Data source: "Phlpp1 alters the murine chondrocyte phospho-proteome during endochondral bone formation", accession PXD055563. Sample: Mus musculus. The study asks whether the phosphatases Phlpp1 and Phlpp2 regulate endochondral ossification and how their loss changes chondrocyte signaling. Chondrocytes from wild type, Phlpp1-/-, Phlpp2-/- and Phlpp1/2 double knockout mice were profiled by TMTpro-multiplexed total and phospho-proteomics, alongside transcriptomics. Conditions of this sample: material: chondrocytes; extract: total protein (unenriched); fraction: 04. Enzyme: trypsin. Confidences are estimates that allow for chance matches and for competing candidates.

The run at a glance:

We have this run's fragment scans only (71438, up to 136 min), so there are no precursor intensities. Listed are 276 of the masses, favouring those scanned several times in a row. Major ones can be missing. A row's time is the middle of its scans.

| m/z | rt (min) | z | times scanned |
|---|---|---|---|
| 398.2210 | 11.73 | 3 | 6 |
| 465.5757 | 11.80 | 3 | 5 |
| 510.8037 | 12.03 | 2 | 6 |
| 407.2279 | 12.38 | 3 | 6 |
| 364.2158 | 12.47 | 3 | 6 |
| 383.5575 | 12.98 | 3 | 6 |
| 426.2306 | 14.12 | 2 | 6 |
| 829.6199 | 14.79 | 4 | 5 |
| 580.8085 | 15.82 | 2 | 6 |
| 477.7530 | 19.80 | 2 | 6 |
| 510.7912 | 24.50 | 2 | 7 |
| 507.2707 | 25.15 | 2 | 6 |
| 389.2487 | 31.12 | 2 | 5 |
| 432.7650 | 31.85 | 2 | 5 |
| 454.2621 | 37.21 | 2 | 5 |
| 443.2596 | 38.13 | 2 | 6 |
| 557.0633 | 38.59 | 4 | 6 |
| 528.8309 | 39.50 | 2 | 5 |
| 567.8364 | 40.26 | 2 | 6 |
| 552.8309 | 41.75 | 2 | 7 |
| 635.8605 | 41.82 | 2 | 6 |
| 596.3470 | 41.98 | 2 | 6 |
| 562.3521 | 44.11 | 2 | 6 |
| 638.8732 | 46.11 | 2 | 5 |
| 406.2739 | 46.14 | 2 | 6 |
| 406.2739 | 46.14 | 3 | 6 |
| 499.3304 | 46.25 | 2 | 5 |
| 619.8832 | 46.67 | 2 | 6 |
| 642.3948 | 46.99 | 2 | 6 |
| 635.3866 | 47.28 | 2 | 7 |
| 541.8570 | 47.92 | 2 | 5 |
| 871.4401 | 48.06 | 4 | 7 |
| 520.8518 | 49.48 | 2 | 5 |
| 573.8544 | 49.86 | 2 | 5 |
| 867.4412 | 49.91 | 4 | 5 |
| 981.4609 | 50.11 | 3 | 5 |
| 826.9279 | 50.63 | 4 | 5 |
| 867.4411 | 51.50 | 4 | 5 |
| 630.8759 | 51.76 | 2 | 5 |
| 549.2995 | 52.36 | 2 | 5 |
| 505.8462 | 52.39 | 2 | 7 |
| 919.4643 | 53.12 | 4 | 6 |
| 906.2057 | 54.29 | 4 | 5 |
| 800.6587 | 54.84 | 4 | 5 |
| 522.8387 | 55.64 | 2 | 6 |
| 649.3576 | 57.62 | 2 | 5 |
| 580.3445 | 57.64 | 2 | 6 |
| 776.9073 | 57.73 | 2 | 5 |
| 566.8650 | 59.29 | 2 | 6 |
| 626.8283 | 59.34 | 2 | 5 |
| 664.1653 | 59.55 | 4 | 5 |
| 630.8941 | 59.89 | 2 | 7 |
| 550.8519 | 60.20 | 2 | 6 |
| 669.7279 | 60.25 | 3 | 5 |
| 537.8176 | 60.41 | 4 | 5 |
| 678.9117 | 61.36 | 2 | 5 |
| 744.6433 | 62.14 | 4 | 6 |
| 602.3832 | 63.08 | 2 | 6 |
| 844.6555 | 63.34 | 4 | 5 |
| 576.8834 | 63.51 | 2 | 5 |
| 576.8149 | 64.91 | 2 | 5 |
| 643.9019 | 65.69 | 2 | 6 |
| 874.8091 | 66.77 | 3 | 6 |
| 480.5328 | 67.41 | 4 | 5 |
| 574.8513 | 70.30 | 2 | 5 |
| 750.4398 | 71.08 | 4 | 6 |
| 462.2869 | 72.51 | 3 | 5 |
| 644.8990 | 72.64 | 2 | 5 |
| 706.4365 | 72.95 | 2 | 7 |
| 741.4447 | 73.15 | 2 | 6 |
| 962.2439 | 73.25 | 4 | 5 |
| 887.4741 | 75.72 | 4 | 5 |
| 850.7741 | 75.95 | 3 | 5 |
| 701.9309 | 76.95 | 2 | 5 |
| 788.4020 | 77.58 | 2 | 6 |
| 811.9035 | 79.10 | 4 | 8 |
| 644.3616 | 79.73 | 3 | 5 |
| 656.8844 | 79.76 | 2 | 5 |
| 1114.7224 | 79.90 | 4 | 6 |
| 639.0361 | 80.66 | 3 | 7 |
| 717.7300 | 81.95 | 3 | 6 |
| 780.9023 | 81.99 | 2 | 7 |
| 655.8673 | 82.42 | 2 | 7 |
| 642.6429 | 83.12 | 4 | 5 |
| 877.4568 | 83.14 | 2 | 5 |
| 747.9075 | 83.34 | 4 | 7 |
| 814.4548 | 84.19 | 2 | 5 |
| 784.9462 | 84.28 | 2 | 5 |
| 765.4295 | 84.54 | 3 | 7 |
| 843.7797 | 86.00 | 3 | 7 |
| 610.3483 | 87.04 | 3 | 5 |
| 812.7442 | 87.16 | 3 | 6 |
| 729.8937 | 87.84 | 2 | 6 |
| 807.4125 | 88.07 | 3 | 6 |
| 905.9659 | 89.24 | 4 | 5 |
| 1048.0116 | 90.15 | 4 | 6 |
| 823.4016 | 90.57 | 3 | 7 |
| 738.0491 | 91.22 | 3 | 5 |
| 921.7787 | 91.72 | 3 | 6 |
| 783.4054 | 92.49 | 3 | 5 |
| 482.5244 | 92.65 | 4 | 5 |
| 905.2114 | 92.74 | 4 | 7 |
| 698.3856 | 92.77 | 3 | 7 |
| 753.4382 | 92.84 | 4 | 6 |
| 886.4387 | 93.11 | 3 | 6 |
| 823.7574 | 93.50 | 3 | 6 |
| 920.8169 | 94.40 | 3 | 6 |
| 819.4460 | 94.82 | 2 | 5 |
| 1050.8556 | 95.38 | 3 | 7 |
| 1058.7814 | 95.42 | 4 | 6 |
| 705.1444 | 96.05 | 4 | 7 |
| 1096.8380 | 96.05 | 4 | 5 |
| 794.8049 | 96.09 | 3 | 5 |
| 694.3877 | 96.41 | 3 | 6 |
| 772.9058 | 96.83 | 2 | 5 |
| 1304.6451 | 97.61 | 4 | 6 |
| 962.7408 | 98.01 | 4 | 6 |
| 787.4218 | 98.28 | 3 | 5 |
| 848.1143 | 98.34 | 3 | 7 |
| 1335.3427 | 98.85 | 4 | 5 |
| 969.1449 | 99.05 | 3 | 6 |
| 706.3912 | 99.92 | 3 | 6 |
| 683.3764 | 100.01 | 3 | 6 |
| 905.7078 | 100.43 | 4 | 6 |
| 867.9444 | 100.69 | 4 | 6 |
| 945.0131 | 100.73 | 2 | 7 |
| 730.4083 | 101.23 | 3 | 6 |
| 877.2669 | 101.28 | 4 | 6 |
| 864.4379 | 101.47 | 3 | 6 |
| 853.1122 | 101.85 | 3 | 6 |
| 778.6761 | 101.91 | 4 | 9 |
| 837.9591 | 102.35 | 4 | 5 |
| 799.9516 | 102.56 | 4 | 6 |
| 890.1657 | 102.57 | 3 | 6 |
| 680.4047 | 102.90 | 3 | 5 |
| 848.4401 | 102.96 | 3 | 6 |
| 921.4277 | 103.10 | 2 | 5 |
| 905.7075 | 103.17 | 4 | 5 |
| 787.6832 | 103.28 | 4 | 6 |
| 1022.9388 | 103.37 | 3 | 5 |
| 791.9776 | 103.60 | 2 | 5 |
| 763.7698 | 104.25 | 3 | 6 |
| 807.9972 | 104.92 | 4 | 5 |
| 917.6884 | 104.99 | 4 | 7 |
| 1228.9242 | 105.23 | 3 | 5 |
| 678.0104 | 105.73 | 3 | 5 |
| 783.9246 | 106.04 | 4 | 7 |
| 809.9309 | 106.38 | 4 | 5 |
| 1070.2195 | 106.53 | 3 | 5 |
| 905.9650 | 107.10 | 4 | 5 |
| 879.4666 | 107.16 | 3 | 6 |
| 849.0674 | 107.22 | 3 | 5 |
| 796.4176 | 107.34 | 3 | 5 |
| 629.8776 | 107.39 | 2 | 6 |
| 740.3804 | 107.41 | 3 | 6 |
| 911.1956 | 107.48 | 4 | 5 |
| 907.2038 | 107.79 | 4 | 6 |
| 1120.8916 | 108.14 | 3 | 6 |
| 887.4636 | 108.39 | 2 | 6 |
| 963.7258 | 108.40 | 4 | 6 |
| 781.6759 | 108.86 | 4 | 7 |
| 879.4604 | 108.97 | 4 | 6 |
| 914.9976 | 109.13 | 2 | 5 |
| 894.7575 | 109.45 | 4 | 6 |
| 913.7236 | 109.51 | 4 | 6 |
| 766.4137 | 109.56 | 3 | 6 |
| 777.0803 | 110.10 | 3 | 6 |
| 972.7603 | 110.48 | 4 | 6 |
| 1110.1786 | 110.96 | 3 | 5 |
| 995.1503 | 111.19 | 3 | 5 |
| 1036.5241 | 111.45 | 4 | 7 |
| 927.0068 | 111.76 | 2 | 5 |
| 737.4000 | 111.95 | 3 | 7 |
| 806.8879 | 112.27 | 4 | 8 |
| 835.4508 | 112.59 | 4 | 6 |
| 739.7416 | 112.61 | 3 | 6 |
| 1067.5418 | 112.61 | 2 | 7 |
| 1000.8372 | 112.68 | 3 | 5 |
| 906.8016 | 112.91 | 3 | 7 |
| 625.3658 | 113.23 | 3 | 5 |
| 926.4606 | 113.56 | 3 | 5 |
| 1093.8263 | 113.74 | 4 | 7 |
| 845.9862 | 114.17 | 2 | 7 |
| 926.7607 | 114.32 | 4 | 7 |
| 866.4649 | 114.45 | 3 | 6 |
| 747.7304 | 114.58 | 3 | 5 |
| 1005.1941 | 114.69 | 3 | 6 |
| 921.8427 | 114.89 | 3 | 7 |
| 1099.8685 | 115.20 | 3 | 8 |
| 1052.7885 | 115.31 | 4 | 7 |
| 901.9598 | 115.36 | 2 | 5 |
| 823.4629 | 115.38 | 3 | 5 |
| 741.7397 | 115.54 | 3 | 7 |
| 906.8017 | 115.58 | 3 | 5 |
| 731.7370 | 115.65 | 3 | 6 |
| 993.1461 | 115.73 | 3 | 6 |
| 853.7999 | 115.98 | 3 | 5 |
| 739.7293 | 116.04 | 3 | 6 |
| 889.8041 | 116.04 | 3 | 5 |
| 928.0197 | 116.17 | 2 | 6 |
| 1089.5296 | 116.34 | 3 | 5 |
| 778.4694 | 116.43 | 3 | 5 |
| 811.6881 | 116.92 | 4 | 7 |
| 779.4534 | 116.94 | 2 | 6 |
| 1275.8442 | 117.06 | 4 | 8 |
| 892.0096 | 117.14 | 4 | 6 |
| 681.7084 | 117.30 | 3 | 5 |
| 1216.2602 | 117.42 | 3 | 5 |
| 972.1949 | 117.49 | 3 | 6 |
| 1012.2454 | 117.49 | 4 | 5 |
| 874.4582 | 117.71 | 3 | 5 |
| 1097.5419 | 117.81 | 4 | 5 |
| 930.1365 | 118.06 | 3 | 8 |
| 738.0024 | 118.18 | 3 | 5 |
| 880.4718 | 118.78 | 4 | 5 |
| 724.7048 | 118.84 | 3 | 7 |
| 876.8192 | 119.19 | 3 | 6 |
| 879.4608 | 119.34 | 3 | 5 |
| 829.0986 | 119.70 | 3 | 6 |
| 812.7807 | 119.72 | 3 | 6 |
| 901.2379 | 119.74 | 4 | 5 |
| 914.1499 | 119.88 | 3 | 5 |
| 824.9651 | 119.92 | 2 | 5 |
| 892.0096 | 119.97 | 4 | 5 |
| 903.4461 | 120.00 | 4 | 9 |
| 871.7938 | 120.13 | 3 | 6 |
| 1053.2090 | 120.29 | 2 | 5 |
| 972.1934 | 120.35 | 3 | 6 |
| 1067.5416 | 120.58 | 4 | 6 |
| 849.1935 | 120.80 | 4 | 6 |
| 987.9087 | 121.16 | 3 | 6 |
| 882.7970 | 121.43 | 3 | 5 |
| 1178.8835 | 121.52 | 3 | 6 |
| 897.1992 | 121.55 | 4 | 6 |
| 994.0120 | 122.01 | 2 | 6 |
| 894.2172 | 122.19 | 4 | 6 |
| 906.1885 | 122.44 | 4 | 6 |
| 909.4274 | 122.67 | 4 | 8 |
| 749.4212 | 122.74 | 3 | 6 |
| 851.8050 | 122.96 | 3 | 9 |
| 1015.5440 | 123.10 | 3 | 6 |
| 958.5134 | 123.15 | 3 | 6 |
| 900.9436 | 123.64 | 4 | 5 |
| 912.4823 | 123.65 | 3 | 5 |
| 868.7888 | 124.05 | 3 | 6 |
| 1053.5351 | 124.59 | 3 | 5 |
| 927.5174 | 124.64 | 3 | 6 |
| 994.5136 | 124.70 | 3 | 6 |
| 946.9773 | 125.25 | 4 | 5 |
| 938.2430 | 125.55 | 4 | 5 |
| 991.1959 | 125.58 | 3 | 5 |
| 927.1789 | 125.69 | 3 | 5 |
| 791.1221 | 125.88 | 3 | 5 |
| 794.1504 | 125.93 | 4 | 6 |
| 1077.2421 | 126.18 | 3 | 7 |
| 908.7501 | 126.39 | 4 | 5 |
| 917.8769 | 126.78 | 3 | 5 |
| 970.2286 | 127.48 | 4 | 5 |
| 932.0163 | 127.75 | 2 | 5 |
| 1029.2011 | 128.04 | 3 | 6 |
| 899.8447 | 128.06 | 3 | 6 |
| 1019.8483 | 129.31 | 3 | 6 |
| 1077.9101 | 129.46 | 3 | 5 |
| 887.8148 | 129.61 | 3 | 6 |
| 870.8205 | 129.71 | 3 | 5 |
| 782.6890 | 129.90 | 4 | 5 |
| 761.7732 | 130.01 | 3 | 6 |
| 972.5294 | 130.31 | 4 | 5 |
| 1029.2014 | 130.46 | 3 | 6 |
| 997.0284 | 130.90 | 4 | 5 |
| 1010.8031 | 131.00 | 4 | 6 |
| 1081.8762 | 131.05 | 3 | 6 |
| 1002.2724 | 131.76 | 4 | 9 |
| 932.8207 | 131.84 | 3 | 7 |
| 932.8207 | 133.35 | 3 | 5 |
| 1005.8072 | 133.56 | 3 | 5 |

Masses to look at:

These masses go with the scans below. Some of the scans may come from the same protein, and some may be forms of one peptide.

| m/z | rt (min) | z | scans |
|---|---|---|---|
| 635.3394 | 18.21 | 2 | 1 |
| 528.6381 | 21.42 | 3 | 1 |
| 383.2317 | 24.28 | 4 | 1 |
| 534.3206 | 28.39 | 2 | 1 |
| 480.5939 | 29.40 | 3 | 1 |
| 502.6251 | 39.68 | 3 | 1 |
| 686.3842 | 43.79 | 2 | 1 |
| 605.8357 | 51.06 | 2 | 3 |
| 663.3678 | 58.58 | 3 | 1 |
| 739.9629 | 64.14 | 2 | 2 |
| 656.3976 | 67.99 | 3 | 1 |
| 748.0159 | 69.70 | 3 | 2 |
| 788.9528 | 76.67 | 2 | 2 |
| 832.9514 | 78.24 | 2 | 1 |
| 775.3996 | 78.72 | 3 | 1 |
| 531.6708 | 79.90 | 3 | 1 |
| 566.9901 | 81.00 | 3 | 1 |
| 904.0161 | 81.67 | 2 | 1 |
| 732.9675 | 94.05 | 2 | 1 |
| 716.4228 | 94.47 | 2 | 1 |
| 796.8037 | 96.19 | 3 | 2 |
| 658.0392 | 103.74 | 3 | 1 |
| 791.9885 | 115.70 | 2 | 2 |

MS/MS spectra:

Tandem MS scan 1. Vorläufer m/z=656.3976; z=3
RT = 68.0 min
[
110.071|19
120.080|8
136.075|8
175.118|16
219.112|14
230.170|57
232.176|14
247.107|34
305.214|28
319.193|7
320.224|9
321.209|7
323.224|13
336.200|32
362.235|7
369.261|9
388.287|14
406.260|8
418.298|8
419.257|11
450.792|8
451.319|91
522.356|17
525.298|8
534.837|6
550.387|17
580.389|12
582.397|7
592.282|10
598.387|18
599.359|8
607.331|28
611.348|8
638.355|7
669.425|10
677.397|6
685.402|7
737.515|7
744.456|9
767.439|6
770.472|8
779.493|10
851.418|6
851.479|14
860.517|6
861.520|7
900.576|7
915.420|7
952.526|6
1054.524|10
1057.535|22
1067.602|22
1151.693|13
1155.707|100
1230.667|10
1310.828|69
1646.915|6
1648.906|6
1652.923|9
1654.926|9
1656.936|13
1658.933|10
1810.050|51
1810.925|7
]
Candidate peptides:
1. [+304.2071]-K[+304.2071]YPAETAFK[+304.2071] [99%]
What each peak is: 451.319 (y_1), 598.387 (y_2), 669.425 (y_3), 770.472 (y_4), 1067.602 (y_7), 1230.667 (y_8), 737.515 (b_1), 369.261 (b_1++), 900.576 (b_2), 450.792 (b_2++), 534.837 (b_4++), 599.359 (b_5++), 685.402 (b_7++), 525.298 (y_7-H2O++), 120.080 (immonium F), 136.075 (immonium Y), 305.214 (whole tag)

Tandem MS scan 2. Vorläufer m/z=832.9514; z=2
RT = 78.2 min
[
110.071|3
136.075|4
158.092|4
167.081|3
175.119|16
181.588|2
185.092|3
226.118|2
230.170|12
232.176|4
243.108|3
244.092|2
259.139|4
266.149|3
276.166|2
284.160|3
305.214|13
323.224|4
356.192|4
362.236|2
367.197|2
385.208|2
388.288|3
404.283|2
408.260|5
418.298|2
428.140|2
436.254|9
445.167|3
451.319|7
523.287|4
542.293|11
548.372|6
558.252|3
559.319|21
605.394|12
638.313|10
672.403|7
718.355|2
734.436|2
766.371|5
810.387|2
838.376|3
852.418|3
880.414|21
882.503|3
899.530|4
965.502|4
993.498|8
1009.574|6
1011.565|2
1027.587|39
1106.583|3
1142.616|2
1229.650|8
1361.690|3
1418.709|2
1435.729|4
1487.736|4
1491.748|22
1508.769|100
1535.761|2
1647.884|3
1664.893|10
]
Candidate peptides:
1. [+304.2071]-MSDQNIIPSVTR [99%]
What each peak is: 175.119 (y_1), 276.166 (y_2), 559.319 (y_5), 672.403 (y_6), 899.530 (y_8), 1027.587 (y_9), 1142.616 (y_10), 1229.650 (y_11), 436.254 (b_1), 523.287 (b_2), 638.313 (b_3), 766.371 (b_4), 880.414 (b_5), 993.498 (b_6), 1106.583 (b_7), 158.092 (y_1-NH3), 259.139 (y_2-NH3), 542.293 (y_5-NH3), 882.503 (y_8-NH3), 1009.574 (y_9-H2O), 408.260 (a_1), 852.418 (a_5), 965.502 (a_6), 1664.893 (precursor), 167.081 (int. PS-H2O), 185.092 (int. PS), 243.108 (int. QN), 244.092 (int. DQ), 266.149 (int. PSV-H2O), 284.160 (int. PSV), 356.192 (int. QNI), 385.208 (int. PSVT), 445.167 (int. SDQN), 305.214 (whole tag)

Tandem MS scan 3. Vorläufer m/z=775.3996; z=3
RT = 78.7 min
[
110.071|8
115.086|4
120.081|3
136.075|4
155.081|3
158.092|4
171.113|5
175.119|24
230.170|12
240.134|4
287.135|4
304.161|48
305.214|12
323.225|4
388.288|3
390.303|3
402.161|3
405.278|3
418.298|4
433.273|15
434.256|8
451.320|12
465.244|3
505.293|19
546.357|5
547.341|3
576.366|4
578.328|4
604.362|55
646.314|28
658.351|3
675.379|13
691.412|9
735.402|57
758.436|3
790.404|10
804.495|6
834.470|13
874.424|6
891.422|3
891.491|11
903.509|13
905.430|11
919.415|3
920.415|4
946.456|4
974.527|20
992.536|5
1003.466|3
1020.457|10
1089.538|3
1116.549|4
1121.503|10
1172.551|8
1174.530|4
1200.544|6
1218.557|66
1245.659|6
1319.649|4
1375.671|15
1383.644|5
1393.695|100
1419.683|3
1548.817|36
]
Candidate peptides:
1. [+304.2071]-EAVMVGTIPTDDDQATTVR as its M+1 isotope [99%]
What each peak is: 175.119 (y_1), 675.379 (y_6), 790.404 (y_7), 905.430 (y_8), 1020.457 (y_9), 1121.503 (y_10), 1218.557 (y_11), 434.256 (b_1), 505.293 (b_2), 604.362 (b_3), 735.402 (b_4), 834.470 (b_5), 891.491 (b_6), 992.536 (b_7), 158.092 (y_1-NH3), 658.351 (y_6-NH3), 1200.544 (y_11-H2O), 974.527 (b_7-H2O), 576.366 (a_3), 171.113 (int. AV), 305.214 (whole tag)

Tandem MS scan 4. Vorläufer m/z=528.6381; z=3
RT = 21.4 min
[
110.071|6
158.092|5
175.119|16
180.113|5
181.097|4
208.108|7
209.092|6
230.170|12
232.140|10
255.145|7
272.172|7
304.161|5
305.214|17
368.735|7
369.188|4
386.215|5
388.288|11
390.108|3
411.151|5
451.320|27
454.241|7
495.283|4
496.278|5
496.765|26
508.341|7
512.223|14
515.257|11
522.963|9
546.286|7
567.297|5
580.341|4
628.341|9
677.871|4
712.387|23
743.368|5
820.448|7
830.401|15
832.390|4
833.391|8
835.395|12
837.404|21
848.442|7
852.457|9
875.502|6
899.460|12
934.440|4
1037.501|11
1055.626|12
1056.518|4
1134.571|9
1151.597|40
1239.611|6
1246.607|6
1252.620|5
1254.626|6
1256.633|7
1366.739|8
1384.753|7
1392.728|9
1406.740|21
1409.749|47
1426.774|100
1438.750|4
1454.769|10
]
Candidate peptides: not identified

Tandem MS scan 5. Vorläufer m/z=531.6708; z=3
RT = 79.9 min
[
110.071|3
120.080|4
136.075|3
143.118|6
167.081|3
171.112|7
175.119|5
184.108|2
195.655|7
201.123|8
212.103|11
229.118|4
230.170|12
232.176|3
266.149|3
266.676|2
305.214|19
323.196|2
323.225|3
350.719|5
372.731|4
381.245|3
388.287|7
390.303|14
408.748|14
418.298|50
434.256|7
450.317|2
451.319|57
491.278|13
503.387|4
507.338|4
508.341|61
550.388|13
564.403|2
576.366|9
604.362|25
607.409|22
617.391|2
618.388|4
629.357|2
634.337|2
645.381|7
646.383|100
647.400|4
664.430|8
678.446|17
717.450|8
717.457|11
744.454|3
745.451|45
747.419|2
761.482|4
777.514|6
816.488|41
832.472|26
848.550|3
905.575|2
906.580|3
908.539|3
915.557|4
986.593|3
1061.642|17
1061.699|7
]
Candidate peptides:
1. [+304.2071]-INNVAVAVGK[+304.2071] [99%]
What each peak is: 451.319 (y_1), 508.341 (y_2), 607.409 (y_3), 678.446 (y_4), 777.514 (y_5), 848.550 (y_6), 418.298 (b_1), 646.383 (b_3), 745.451 (b_4), 816.488 (b_5), 915.557 (b_6), 986.593 (b_7), 629.357 (b_3-NH3), 390.303 (a_1), 618.388 (a_3), 717.457 (a_4), 143.118 (int. VA-CO), 171.112 (int. VA), 305.214 (whole tag)
Probably mixed in: [+304.2071]-EGLLDPNVK[+304.2071]/3 at m/z 531.65, with 491.278 (b_2), 550.388 (y_2), 604.362 (b_3), 664.430 (y_3), 717.450 (b_4), 761.482 (y_4), 832.472 (b_5)

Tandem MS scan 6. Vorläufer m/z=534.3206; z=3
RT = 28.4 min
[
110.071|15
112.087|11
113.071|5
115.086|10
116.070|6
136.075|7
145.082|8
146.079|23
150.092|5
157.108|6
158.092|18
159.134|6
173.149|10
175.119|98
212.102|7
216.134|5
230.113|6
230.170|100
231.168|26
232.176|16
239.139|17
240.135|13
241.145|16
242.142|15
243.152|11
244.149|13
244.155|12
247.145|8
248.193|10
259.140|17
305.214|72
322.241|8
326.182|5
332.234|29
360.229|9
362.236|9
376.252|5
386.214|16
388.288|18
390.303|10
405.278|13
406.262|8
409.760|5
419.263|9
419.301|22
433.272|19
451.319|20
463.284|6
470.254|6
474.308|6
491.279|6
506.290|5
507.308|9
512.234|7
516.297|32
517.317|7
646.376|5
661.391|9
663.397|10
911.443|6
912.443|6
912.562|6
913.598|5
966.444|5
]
Candidate peptides: no reliable match

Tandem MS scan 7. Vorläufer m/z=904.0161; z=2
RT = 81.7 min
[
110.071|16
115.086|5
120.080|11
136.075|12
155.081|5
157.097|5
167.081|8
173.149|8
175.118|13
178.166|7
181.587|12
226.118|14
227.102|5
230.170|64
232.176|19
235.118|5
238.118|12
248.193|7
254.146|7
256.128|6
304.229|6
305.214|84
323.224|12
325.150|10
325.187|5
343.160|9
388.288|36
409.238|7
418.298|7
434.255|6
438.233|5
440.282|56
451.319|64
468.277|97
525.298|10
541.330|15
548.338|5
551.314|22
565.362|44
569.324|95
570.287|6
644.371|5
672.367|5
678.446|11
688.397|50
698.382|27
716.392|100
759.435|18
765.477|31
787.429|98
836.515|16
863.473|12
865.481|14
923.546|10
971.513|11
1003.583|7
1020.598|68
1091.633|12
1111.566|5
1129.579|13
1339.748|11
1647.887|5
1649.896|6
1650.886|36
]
Candidate peptides:
1. [+304.2071]-YTFAPSASLNK[+304.2071] [99%]
What each peak is: 451.319 (y_1), 565.362 (y_2), 678.446 (y_3), 765.477 (y_4), 836.515 (y_5), 923.546 (y_6), 1020.598 (y_7), 1091.633 (y_8), 1339.748 (y_10), 468.277 (b_1), 569.324 (b_2), 716.392 (b_3), 787.429 (b_4), 971.513 (b_6), 1129.579 (b_8), 548.338 (y_2-NH3), 551.314 (b_2-H2O), 698.382 (b_3-H2O), 1111.566 (b_8-H2O), 440.282 (a_1), 541.330 (a_2), 688.397 (a_3), 759.435 (a_4), 238.118 (int. APS-H2O), 256.128 (int. APS), 343.160 (int. PSAS), 570.287 (int. PSASLN), 120.080 (immonium F), 136.075 (immonium Y), 305.214 (whole tag)

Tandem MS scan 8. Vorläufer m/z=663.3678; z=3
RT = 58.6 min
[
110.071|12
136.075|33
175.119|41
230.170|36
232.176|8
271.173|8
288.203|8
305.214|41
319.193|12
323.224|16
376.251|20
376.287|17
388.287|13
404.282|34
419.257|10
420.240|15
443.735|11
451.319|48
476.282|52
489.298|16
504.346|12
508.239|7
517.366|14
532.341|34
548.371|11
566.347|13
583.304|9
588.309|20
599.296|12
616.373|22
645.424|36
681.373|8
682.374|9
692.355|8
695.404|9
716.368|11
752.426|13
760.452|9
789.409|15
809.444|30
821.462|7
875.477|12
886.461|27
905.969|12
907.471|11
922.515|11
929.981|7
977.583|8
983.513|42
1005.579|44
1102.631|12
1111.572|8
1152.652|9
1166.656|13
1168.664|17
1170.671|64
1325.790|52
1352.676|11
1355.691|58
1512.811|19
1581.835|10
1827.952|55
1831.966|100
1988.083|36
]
Candidate peptides:
1. [+304.2071]-TARPFGAPPPTDSTLR [98%]
What each peak is: 175.119 (y_1), 288.203 (y_2), 476.282 (y_4), 692.355 (y_6), 789.409 (y_7), 886.461 (y_8), 443.735 (y_8++), 983.513 (y_9), 1111.572 (y_11), 1355.691 (y_13), 1005.579 (b_7), 1102.631 (b_8), 1512.811 (b_12), 271.173 (y_2-NH3), 616.373 (b_3-NH3), 1581.835 (b_13-H2O), 977.583 (a_7), 1988.083 (precursor), 508.239 (int. PPPTD), 305.214 (whole tag)

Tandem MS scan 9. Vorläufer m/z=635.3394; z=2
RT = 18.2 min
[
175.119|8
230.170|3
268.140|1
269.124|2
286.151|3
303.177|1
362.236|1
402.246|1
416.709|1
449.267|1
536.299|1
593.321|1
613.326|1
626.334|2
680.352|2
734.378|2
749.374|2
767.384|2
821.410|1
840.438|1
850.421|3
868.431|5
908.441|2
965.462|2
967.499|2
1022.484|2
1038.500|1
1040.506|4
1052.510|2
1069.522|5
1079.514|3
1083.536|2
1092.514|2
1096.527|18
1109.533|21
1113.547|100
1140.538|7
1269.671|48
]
Candidate peptides:
1. [+304.2071]-GSSGSSTVQR [99%]
What each peak is: 175.119 (y_1), 303.177 (y_2), 402.246 (y_3), 734.378 (y_7), 821.410 (y_8), 908.441 (y_9), 362.236 (b_1), 449.267 (b_2), 536.299 (b_3), 593.321 (b_4), 680.352 (b_5), 767.384 (b_6), 868.431 (b_7), 967.499 (b_8), 286.151 (y_2-NH3), 749.374 (b_6-H2O), 850.421 (b_7-H2O), 840.438 (a_7), 626.334 (precursor-H2O++), 1269.671 (precursor)

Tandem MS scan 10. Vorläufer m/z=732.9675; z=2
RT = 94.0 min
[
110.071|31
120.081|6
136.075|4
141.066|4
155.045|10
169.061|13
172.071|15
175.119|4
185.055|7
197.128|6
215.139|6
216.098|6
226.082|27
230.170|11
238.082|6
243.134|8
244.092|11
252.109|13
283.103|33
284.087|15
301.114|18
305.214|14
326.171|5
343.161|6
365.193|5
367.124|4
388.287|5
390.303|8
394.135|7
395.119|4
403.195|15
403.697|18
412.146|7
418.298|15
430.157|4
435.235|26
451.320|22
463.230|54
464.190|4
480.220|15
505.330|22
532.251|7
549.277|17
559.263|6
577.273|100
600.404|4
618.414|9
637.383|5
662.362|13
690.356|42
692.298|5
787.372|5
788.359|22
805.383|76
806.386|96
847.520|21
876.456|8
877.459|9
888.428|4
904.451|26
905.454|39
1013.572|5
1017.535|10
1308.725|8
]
Candidate peptides:
1. [+304.2071]-ISIPLADK[+304.2071] [90%]
What each peak is: 451.320 (y_1), 637.383 (y_3), 847.520 (y_5), 418.298 (b_1), 505.330 (b_2), 618.414 (b_3), 600.404 (b_3-H2O), 390.303 (a_1), 305.214 (whole tag)

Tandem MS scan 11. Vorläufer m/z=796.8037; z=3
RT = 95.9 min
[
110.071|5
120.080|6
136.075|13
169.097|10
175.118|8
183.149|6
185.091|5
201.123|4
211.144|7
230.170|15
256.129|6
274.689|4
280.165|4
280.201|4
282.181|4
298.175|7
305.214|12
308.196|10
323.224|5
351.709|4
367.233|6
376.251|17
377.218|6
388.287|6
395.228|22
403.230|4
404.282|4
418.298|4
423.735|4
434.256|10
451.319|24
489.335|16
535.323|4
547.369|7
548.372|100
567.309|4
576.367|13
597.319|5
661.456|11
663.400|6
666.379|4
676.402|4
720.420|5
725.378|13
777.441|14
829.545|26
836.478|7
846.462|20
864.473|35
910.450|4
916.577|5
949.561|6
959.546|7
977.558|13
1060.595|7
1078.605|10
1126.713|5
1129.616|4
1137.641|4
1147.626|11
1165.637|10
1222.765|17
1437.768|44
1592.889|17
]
Candidate peptides:
1. [+304.2071]-ALSSGGSITSPPLSPALPK[+304.2071] [99%]
What each peak is: 451.319 (y_1), 548.372 (y_2), 274.689 (y_2++), 661.456 (y_3), 829.545 (y_5), 916.577 (y_6), 1126.713 (y_8), 376.251 (b_1), 489.335 (b_2), 576.367 (b_3), 663.400 (b_4), 720.420 (b_5), 777.441 (b_6), 864.473 (b_7), 977.558 (b_8), 1078.605 (b_9), 1165.637 (b_10), 846.462 (b_7-H2O), 959.546 (b_8-H2O), 1060.595 (b_9-H2O), 1147.626 (b_10-H2O), 836.478 (a_7), 949.561 (a_8), 1137.641 (a_10), 169.097 (int. PA), 183.149 (int. PL-CO), 185.091 (int. SP), 201.123 (int. LS), 211.144 (int. PL), 256.129 (int. SPA), 280.165 (int. PLS-H2O), 282.181 (int. PAL), 298.175 (int. PLS), 308.196 (int. PPL), 395.228 (int. SPPL), 305.214 (whole tag)

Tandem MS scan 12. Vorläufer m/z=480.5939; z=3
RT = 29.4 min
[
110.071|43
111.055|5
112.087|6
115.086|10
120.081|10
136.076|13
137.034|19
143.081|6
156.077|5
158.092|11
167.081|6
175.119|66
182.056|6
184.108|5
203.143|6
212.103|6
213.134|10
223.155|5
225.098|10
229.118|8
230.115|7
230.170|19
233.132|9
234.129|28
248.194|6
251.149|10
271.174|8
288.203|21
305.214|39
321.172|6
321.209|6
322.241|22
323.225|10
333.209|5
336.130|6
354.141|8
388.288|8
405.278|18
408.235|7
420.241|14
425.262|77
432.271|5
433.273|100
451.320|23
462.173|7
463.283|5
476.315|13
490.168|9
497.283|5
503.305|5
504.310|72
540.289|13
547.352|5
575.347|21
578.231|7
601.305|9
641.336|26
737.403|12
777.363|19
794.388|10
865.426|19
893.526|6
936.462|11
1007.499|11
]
Candidate peptides:
1. [+304.2071]-QAAAH[+15.9949]TDHLR [90%]
What each peak is: 175.119 (y_1), 288.203 (y_2), 425.262 (y_3), 213.134 (y_3++), 540.289 (y_4), 641.336 (y_5), 321.172 (y_5++), 794.388 (y_6), 865.426 (y_7), 936.462 (y_8), 1007.499 (y_9), 433.273 (b_1), 504.310 (b_2), 575.347 (b_3), 158.092 (y_1-NH3), 271.174 (y_2-NH3), 408.235 (y_3-NH3), 777.363 (y_6-NH3), 405.278 (a_1), 476.315 (a_2), 547.352 (a_3), 115.086 (int. AA-CO), 143.081 (int. AA), 223.155 (int. HL-CO), 225.098 (int. AH[+15.9949]), 251.149 (int. HL), 336.130 (int. TDH-H2O), 354.141 (int. TDH), 110.071 (immonium H), 112.087 (immonium R-NH3), 305.214 (whole tag)

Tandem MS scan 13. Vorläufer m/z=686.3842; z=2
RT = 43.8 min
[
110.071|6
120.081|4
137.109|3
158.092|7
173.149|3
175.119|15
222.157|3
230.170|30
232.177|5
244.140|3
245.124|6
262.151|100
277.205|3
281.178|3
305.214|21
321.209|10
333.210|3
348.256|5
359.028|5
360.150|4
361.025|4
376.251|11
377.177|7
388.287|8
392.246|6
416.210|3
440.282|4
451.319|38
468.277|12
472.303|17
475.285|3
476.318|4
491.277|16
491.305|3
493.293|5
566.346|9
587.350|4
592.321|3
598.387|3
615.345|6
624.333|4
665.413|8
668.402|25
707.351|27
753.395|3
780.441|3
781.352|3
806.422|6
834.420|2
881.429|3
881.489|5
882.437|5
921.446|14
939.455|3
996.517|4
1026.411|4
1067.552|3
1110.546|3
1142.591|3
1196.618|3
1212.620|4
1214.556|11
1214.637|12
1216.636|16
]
Candidate peptides:
1. [+304.2071]-ADTDVDK[+304.2071] [99%]
What each peak is: 451.319 (y_1), 566.346 (y_2), 665.413 (y_3), 780.441 (y_4), 881.489 (y_5), 996.517 (y_6), 376.251 (b_1), 491.277 (b_2), 592.321 (b_3), 707.351 (b_4), 806.422 (b_5), 921.446 (b_6), 348.256 (a_1), 305.214 (whole tag)

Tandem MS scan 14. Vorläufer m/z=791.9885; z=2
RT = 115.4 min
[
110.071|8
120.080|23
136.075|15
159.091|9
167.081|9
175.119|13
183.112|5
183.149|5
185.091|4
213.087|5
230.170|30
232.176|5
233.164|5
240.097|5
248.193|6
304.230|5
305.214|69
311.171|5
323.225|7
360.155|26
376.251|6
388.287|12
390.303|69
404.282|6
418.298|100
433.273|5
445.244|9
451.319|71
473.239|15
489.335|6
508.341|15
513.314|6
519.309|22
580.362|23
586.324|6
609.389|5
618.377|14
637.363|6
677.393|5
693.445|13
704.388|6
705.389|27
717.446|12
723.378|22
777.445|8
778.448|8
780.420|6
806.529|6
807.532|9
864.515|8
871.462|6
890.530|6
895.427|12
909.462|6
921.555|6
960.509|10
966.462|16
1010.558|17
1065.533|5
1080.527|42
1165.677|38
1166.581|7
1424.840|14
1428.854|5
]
Candidate peptides:
1. [+304.2071]-IPFDLLEK[+304.2071] [99%]
What each peak is: 451.319 (y_1), 580.362 (y_2), 693.445 (y_3), 806.529 (y_4), 921.555 (y_5), 1165.677 (y_7), 418.298 (b_1), 777.445 (b_4), 890.530 (b_5), 390.303 (a_1), 360.155 (int. PFD), 473.239 (int. PFDL), 586.324 (int. PFDLL), 120.080 (immonium F), 305.214 (whole tag)

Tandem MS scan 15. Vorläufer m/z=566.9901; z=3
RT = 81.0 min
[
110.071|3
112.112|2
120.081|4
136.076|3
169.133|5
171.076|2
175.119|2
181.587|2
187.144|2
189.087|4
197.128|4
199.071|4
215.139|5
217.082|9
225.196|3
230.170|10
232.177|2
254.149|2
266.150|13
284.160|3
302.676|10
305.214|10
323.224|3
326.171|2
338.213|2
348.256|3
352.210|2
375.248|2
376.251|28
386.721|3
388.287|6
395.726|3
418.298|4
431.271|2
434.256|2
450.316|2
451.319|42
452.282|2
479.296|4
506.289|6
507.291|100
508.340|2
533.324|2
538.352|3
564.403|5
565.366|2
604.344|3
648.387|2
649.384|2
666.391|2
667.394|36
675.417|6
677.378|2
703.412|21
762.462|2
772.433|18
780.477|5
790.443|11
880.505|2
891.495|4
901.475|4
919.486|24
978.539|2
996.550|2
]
Candidate peptides:
1. [+304.2071]-AMPVSELTDK[+304.2071] [99%]
What each peak is: 451.319 (y_1), 667.394 (y_3), 780.477 (y_4), 996.550 (y_6), 376.251 (b_1), 507.291 (b_2), 604.344 (b_3), 703.412 (b_4), 790.443 (b_5), 919.486 (b_6), 649.384 (y_3-H2O), 762.462 (y_4-H2O), 978.539 (y_6-H2O), 772.433 (b_5-H2O), 901.475 (b_6-H2O), 348.256 (a_1), 479.296 (a_2), 675.417 (a_4), 891.495 (a_6), 169.133 (int. PV-CO), 187.144 (int. LT-CO), 189.087 (int. SE-CO), 197.128 (int. PV), 199.071 (int. SE-H2O), 215.139 (int. LT), 217.082 (int. SE), 266.150 (int. PVS-H2O), 284.160 (int. PVS), 305.214 (whole tag)

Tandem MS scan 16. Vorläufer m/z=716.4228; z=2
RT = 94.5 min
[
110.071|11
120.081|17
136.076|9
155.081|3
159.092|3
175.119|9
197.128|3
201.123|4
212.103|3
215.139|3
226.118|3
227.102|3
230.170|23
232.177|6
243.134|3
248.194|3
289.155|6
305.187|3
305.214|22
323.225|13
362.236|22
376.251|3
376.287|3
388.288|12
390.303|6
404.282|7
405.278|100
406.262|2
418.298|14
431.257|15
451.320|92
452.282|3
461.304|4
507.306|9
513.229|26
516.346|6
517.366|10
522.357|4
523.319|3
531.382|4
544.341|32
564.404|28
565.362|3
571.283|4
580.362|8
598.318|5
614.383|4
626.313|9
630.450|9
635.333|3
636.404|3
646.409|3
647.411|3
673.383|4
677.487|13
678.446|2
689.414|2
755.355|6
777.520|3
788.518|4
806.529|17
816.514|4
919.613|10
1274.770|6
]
Candidate peptides:
1. [+304.2071]-GC[+47.9847]LELIK[+304.2071] [90%]
What each peak is: 451.320 (y_1), 564.404 (y_2), 677.487 (y_3), 806.529 (y_4), 919.613 (y_5), 362.236 (b_1), 513.229 (b_2), 626.313 (b_3), 755.355 (b_4), 788.518 (y_4-H2O), 598.318 (a_3), 305.214 (whole tag)

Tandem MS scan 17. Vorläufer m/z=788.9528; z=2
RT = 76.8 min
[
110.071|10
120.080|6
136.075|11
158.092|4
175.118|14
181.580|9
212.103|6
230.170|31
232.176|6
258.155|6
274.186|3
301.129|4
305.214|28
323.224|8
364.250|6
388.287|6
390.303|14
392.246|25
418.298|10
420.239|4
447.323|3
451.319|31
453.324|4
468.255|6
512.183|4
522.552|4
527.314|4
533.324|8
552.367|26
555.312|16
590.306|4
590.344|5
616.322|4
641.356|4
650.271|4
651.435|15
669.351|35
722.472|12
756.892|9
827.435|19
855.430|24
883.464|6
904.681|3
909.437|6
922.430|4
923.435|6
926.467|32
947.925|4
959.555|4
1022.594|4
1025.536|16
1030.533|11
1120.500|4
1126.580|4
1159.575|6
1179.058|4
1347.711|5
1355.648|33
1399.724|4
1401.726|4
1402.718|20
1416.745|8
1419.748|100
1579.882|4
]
Candidate peptides:
1. [+304.2071]-SYNWAVTK[+304.2071] [99%]
What each peak is: 451.319 (y_1), 552.367 (y_2), 651.435 (y_3), 722.472 (y_4), 1022.594 (y_6), 392.246 (b_1), 555.312 (b_2), 669.351 (b_3), 855.430 (b_4), 926.467 (b_5), 1025.536 (b_6), 1126.580 (b_7), 909.437 (b_5-NH3), 364.250 (a_1), 527.314 (a_2), 641.356 (a_3), 827.435 (a_4), 136.075 (immonium Y), 305.214 (whole tag)

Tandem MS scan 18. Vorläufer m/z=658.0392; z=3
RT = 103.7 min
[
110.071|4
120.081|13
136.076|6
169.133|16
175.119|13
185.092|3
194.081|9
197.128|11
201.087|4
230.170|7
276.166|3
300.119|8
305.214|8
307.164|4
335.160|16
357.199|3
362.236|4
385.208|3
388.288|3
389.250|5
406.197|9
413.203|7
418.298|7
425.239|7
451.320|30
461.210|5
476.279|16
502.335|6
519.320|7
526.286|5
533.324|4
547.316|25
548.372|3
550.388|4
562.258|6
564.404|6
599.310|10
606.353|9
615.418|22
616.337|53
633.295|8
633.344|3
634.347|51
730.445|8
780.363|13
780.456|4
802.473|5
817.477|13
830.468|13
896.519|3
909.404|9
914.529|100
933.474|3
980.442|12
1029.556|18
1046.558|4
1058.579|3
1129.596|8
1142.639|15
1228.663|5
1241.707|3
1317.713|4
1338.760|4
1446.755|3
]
Candidate peptides:
1. [+304.2071]-GNASPVLDPSDLILTR [99%]
What each peak is: 175.119 (y_1), 276.166 (y_2), 389.250 (y_3), 502.335 (y_4), 615.418 (y_5), 730.445 (y_6), 817.477 (y_7), 914.529 (y_8), 1029.556 (y_9), 1142.639 (y_10), 1241.707 (y_11), 1338.760 (y_12), 362.236 (b_1), 476.279 (b_2), 547.316 (b_3), 634.347 (b_4), 830.468 (b_6), 1058.579 (b_8), 896.519 (y_8-H2O), 616.337 (b_4-H2O), 519.320 (a_3), 606.353 (a_4), 802.473 (a_6), 169.133 (int. PV-CO), 185.092 (int. SP), 197.128 (int. PV), 300.119 (int. DPS), 413.203 (int. LDPS), 425.239 (int. PVLD), 526.286 (int. PSDLI), 305.214 (whole tag)

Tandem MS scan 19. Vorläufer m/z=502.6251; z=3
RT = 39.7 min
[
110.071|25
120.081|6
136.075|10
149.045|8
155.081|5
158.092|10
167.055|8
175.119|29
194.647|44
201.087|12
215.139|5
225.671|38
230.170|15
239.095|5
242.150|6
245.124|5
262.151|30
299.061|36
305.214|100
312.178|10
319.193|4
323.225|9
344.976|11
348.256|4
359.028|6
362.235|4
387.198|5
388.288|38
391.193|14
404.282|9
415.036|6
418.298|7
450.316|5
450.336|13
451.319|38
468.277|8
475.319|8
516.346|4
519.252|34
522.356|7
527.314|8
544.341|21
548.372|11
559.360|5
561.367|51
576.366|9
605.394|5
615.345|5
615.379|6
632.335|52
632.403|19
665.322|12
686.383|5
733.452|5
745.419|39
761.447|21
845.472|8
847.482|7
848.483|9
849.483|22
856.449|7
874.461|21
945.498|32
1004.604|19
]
Candidate peptides:
1. K[+304.2071]QAEILQESR [95%]
What each peak is: 175.119 (y_1), 262.151 (y_2), 391.193 (y_3), 519.252 (y_4), 632.335 (y_5), 745.419 (y_6), 874.461 (y_7), 945.498 (y_8), 561.367 (b_2), 632.403 (b_3), 761.447 (b_4), 158.092 (y_1-NH3), 245.124 (y_2-NH3), 856.449 (y_7-H2O), 544.341 (b_2-NH3), 615.379 (b_3-NH3), 733.452 (a_4), 305.214 (whole tag)

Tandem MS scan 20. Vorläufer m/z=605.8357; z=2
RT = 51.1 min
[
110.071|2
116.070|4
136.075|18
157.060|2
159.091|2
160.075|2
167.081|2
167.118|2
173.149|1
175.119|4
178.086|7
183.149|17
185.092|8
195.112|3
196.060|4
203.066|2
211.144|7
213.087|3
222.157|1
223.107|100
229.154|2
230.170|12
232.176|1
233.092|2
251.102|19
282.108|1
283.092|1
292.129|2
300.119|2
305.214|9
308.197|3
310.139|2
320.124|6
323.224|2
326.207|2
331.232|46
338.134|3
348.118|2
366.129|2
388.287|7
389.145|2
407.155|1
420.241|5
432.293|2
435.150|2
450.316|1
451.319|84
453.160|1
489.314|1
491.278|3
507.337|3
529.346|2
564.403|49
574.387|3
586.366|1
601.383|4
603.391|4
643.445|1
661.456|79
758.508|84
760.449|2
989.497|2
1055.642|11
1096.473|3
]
Candidate peptides:
1. SYSDPPLK[+304.2071] [99%]
What each peak is: 451.319 (y_1), 564.403 (y_2), 661.456 (y_3), 758.508 (y_4), 251.102 (b_2), 338.134 (b_3), 453.160 (b_4), 643.445 (y_3-H2O), 233.092 (b_2-H2O), 320.124 (b_3-H2O), 435.150 (b_4-H2O), 223.107 (a_2), 310.139 (a_3), 167.118 (int. PP-CO), 183.149 (int. PL-CO), 185.092 (int. DP-CO), 195.112 (int. PP), 203.066 (int. SD), 211.144 (int. PL), 213.087 (int. DP), 282.108 (int. SDP-H2O), 300.119 (int. SDP), 308.197 (int. PPL), 348.118 (int. YSD-H2O), 366.129 (int. YSD), 136.075 (immonium Y), 305.214 (whole tag)

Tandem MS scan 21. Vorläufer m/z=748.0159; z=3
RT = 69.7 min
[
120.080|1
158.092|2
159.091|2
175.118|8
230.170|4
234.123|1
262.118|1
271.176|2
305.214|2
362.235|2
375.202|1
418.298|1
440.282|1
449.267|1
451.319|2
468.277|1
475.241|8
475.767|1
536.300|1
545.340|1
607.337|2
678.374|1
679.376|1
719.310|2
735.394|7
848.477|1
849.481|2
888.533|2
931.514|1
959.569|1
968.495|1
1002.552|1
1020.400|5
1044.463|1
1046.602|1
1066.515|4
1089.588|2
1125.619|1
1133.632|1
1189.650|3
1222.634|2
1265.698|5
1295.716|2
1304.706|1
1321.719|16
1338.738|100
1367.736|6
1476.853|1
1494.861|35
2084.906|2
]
Candidate peptides:
1. [+304.2071]-IFREEQN[+0.9840]GEDEDGGWR [80%]
What each peak is: 175.118 (y_1), 475.241 (y_4), 719.310 (y_6), 1020.400 (y_9), 418.298 (b_1), 1222.634 (b_7), 158.092 (y_1-NH3), 120.080 (immonium F), 159.091 (immonium W), 305.214 (whole tag)

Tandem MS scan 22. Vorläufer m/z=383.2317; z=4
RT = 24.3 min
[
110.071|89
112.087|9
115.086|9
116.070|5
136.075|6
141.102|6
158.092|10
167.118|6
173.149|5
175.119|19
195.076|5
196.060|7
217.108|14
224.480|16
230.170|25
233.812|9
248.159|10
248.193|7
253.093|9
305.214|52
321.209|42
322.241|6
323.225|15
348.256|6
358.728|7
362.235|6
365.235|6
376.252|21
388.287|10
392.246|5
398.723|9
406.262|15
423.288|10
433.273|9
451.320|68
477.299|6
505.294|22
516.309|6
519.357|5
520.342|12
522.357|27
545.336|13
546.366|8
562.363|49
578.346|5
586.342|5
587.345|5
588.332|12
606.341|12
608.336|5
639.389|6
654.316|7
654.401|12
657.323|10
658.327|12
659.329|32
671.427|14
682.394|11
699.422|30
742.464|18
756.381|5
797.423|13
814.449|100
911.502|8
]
Candidate peptides:
1. [+304.2071]-TRHDPPAK[+304.2071] [99%]
What each peak is: 451.320 (y_1), 522.357 (y_2), 406.262 (b_1), 562.363 (b_2), 699.422 (b_3), 233.812 (b_3+++), 814.449 (b_4), 911.502 (b_5), 545.336 (b_2-NH3), 682.394 (b_3-NH3), 797.423 (b_4-NH3), 398.723 (b_4-H2O++), 671.427 (a_3), 253.093 (int. HD), 110.071 (immonium H), 112.087 (immonium R-NH3), 305.214 (whole tag)

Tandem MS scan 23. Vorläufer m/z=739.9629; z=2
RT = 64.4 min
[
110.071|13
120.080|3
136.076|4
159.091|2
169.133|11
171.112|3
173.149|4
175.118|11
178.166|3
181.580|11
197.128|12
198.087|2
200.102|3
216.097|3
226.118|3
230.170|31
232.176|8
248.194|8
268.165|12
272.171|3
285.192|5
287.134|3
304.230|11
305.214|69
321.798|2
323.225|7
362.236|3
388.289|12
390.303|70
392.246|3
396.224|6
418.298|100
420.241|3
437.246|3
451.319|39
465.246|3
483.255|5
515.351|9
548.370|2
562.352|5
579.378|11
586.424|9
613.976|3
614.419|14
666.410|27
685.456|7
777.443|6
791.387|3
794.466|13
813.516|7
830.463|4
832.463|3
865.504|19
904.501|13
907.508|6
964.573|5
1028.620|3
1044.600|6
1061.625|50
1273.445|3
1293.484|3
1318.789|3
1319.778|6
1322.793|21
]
Candidate peptides:
1. [+304.2071]-LPVAQSQK[+304.2071] [99%]
What each peak is: 451.319 (y_1), 579.378 (y_2), 666.410 (y_3), 794.466 (y_4), 865.504 (y_5), 964.573 (y_6), 1061.625 (y_7), 418.298 (b_1), 515.351 (b_2), 614.419 (b_3), 685.456 (b_4), 813.516 (b_5), 562.352 (y_2-NH3), 777.443 (y_4-NH3), 1044.600 (y_7-NH3), 390.303 (a_1), 586.424 (a_3), 169.133 (int. PV-CO), 171.112 (int. VA), 197.128 (int. PV), 198.087 (int. QS-H2O), 200.102 (int. AQ), 216.097 (int. QS), 268.165 (int. PVA), 287.134 (int. AQS), 396.224 (int. PVAQ), 483.255 (int. PVAQS), 305.214 (whole tag)

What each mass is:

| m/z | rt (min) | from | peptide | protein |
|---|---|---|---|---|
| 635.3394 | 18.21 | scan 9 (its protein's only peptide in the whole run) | [+304.2071]-GSSGSSTVQR | Limd2 (rests on one peptide) |
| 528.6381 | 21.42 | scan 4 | unknown | - |
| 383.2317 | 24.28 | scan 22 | [+304.2071]-TRHDPPAK[+304.2071] | Mrps26 |
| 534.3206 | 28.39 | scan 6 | unknown | - |
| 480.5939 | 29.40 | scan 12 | [+304.2071]-QAAAH[+15.9949]TDHLR | Immt |
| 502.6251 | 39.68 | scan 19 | K[+304.2071]QAEILQESR | Tbca |
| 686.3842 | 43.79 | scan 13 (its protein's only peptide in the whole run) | [+304.2071]-ADTDVDK[+304.2071] | Polr2m (rests on one peptide) |
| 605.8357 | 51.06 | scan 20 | SYSDPPLK[+304.2071] | Hnrnpf |
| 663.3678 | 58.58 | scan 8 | [+304.2071]-TARPFGAPPPTDSTLR | Pdlim7 |
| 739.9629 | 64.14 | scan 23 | [+304.2071]-LPVAQSQK[+304.2071] | Immt |
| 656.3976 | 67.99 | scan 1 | [+304.2071]-K[+304.2071]YPAETAFK[+304.2071] | Bod1l |
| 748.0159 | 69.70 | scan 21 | [+304.2071]-IFREEQN[+0.9840]GEDEDGGWR (uncertain) | Gigyf2, if the peptide is right |
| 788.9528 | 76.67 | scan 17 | [+304.2071]-SYNWAVTK[+304.2071] | Mrps26 |
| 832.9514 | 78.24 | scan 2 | [+304.2071]-MSDQNIIPSVTR | Gigyf2 |
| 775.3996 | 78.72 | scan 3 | [+304.2071]-EAVMVGTIPTDDDQATTVR as its M+1 isotope | Bod1l |
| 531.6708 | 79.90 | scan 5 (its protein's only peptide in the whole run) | [+304.2071]-INNVAVAVGK[+304.2071] | Gpr180 (rests on one peptide) |
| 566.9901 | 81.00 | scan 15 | [+304.2071]-AMPVSELTDK[+304.2071] | Arf5 |
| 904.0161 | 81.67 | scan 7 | [+304.2071]-YTFAPSASLNK[+304.2071] | Pdlim7 |
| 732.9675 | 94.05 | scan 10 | [+304.2071]-ISIPLADK[+304.2071] | Bod1l |
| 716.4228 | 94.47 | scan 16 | [+304.2071]-GC[+47.9847]LELIK[+304.2071] | Mthfd1 |
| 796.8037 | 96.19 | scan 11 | [+304.2071]-ALSSGGSITSPPLSPALPK[+304.2071] | Gigyf2 |
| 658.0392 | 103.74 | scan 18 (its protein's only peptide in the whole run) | [+304.2071]-GNASPVLDPSDLILTR | Gpn1 (rests on one peptide) |
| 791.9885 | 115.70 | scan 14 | [+304.2071]-IPFDLLEK[+304.2071] | Gigyf2 |

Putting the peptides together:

- Scans 1, 3 and 10: 3 peptides of Biorientation of chromosomes in cell division protein 1-like 1 (Bod1l, E9Q6J5). These scans cover residues 1379-1386, 2257-2275 and 2815-2823 of its 3032 residues.
- Scans 2, 11 and 14: 3 peptides of GRB10-interacting GYF protein 2 (Gigyf2, Q6Y7W8). These scans cover residues 17-35, 58-65 and 671-682 of its 1291 residues. Scan 21 may belong here too.
- Scans 7 and 8: 2 peptides of PDZ and LIM domain protein 7 (Pdlim7, Q3TJD7). These scans cover residues 104-130 of its 457 residues.
- Scans 12 and 23: 2 peptides of MICOS complex subunit Mic60 (Immt, Q8CAQ8). These scans cover residues 123-130 and 485-494 of its 757 residues.
- Scans 17 and 22: 2 peptides of Small ribosomal subunit protein mS26 (Mrps26, Q80ZS3). These scans cover residues 29-36 and 186-193 of its 200 residues.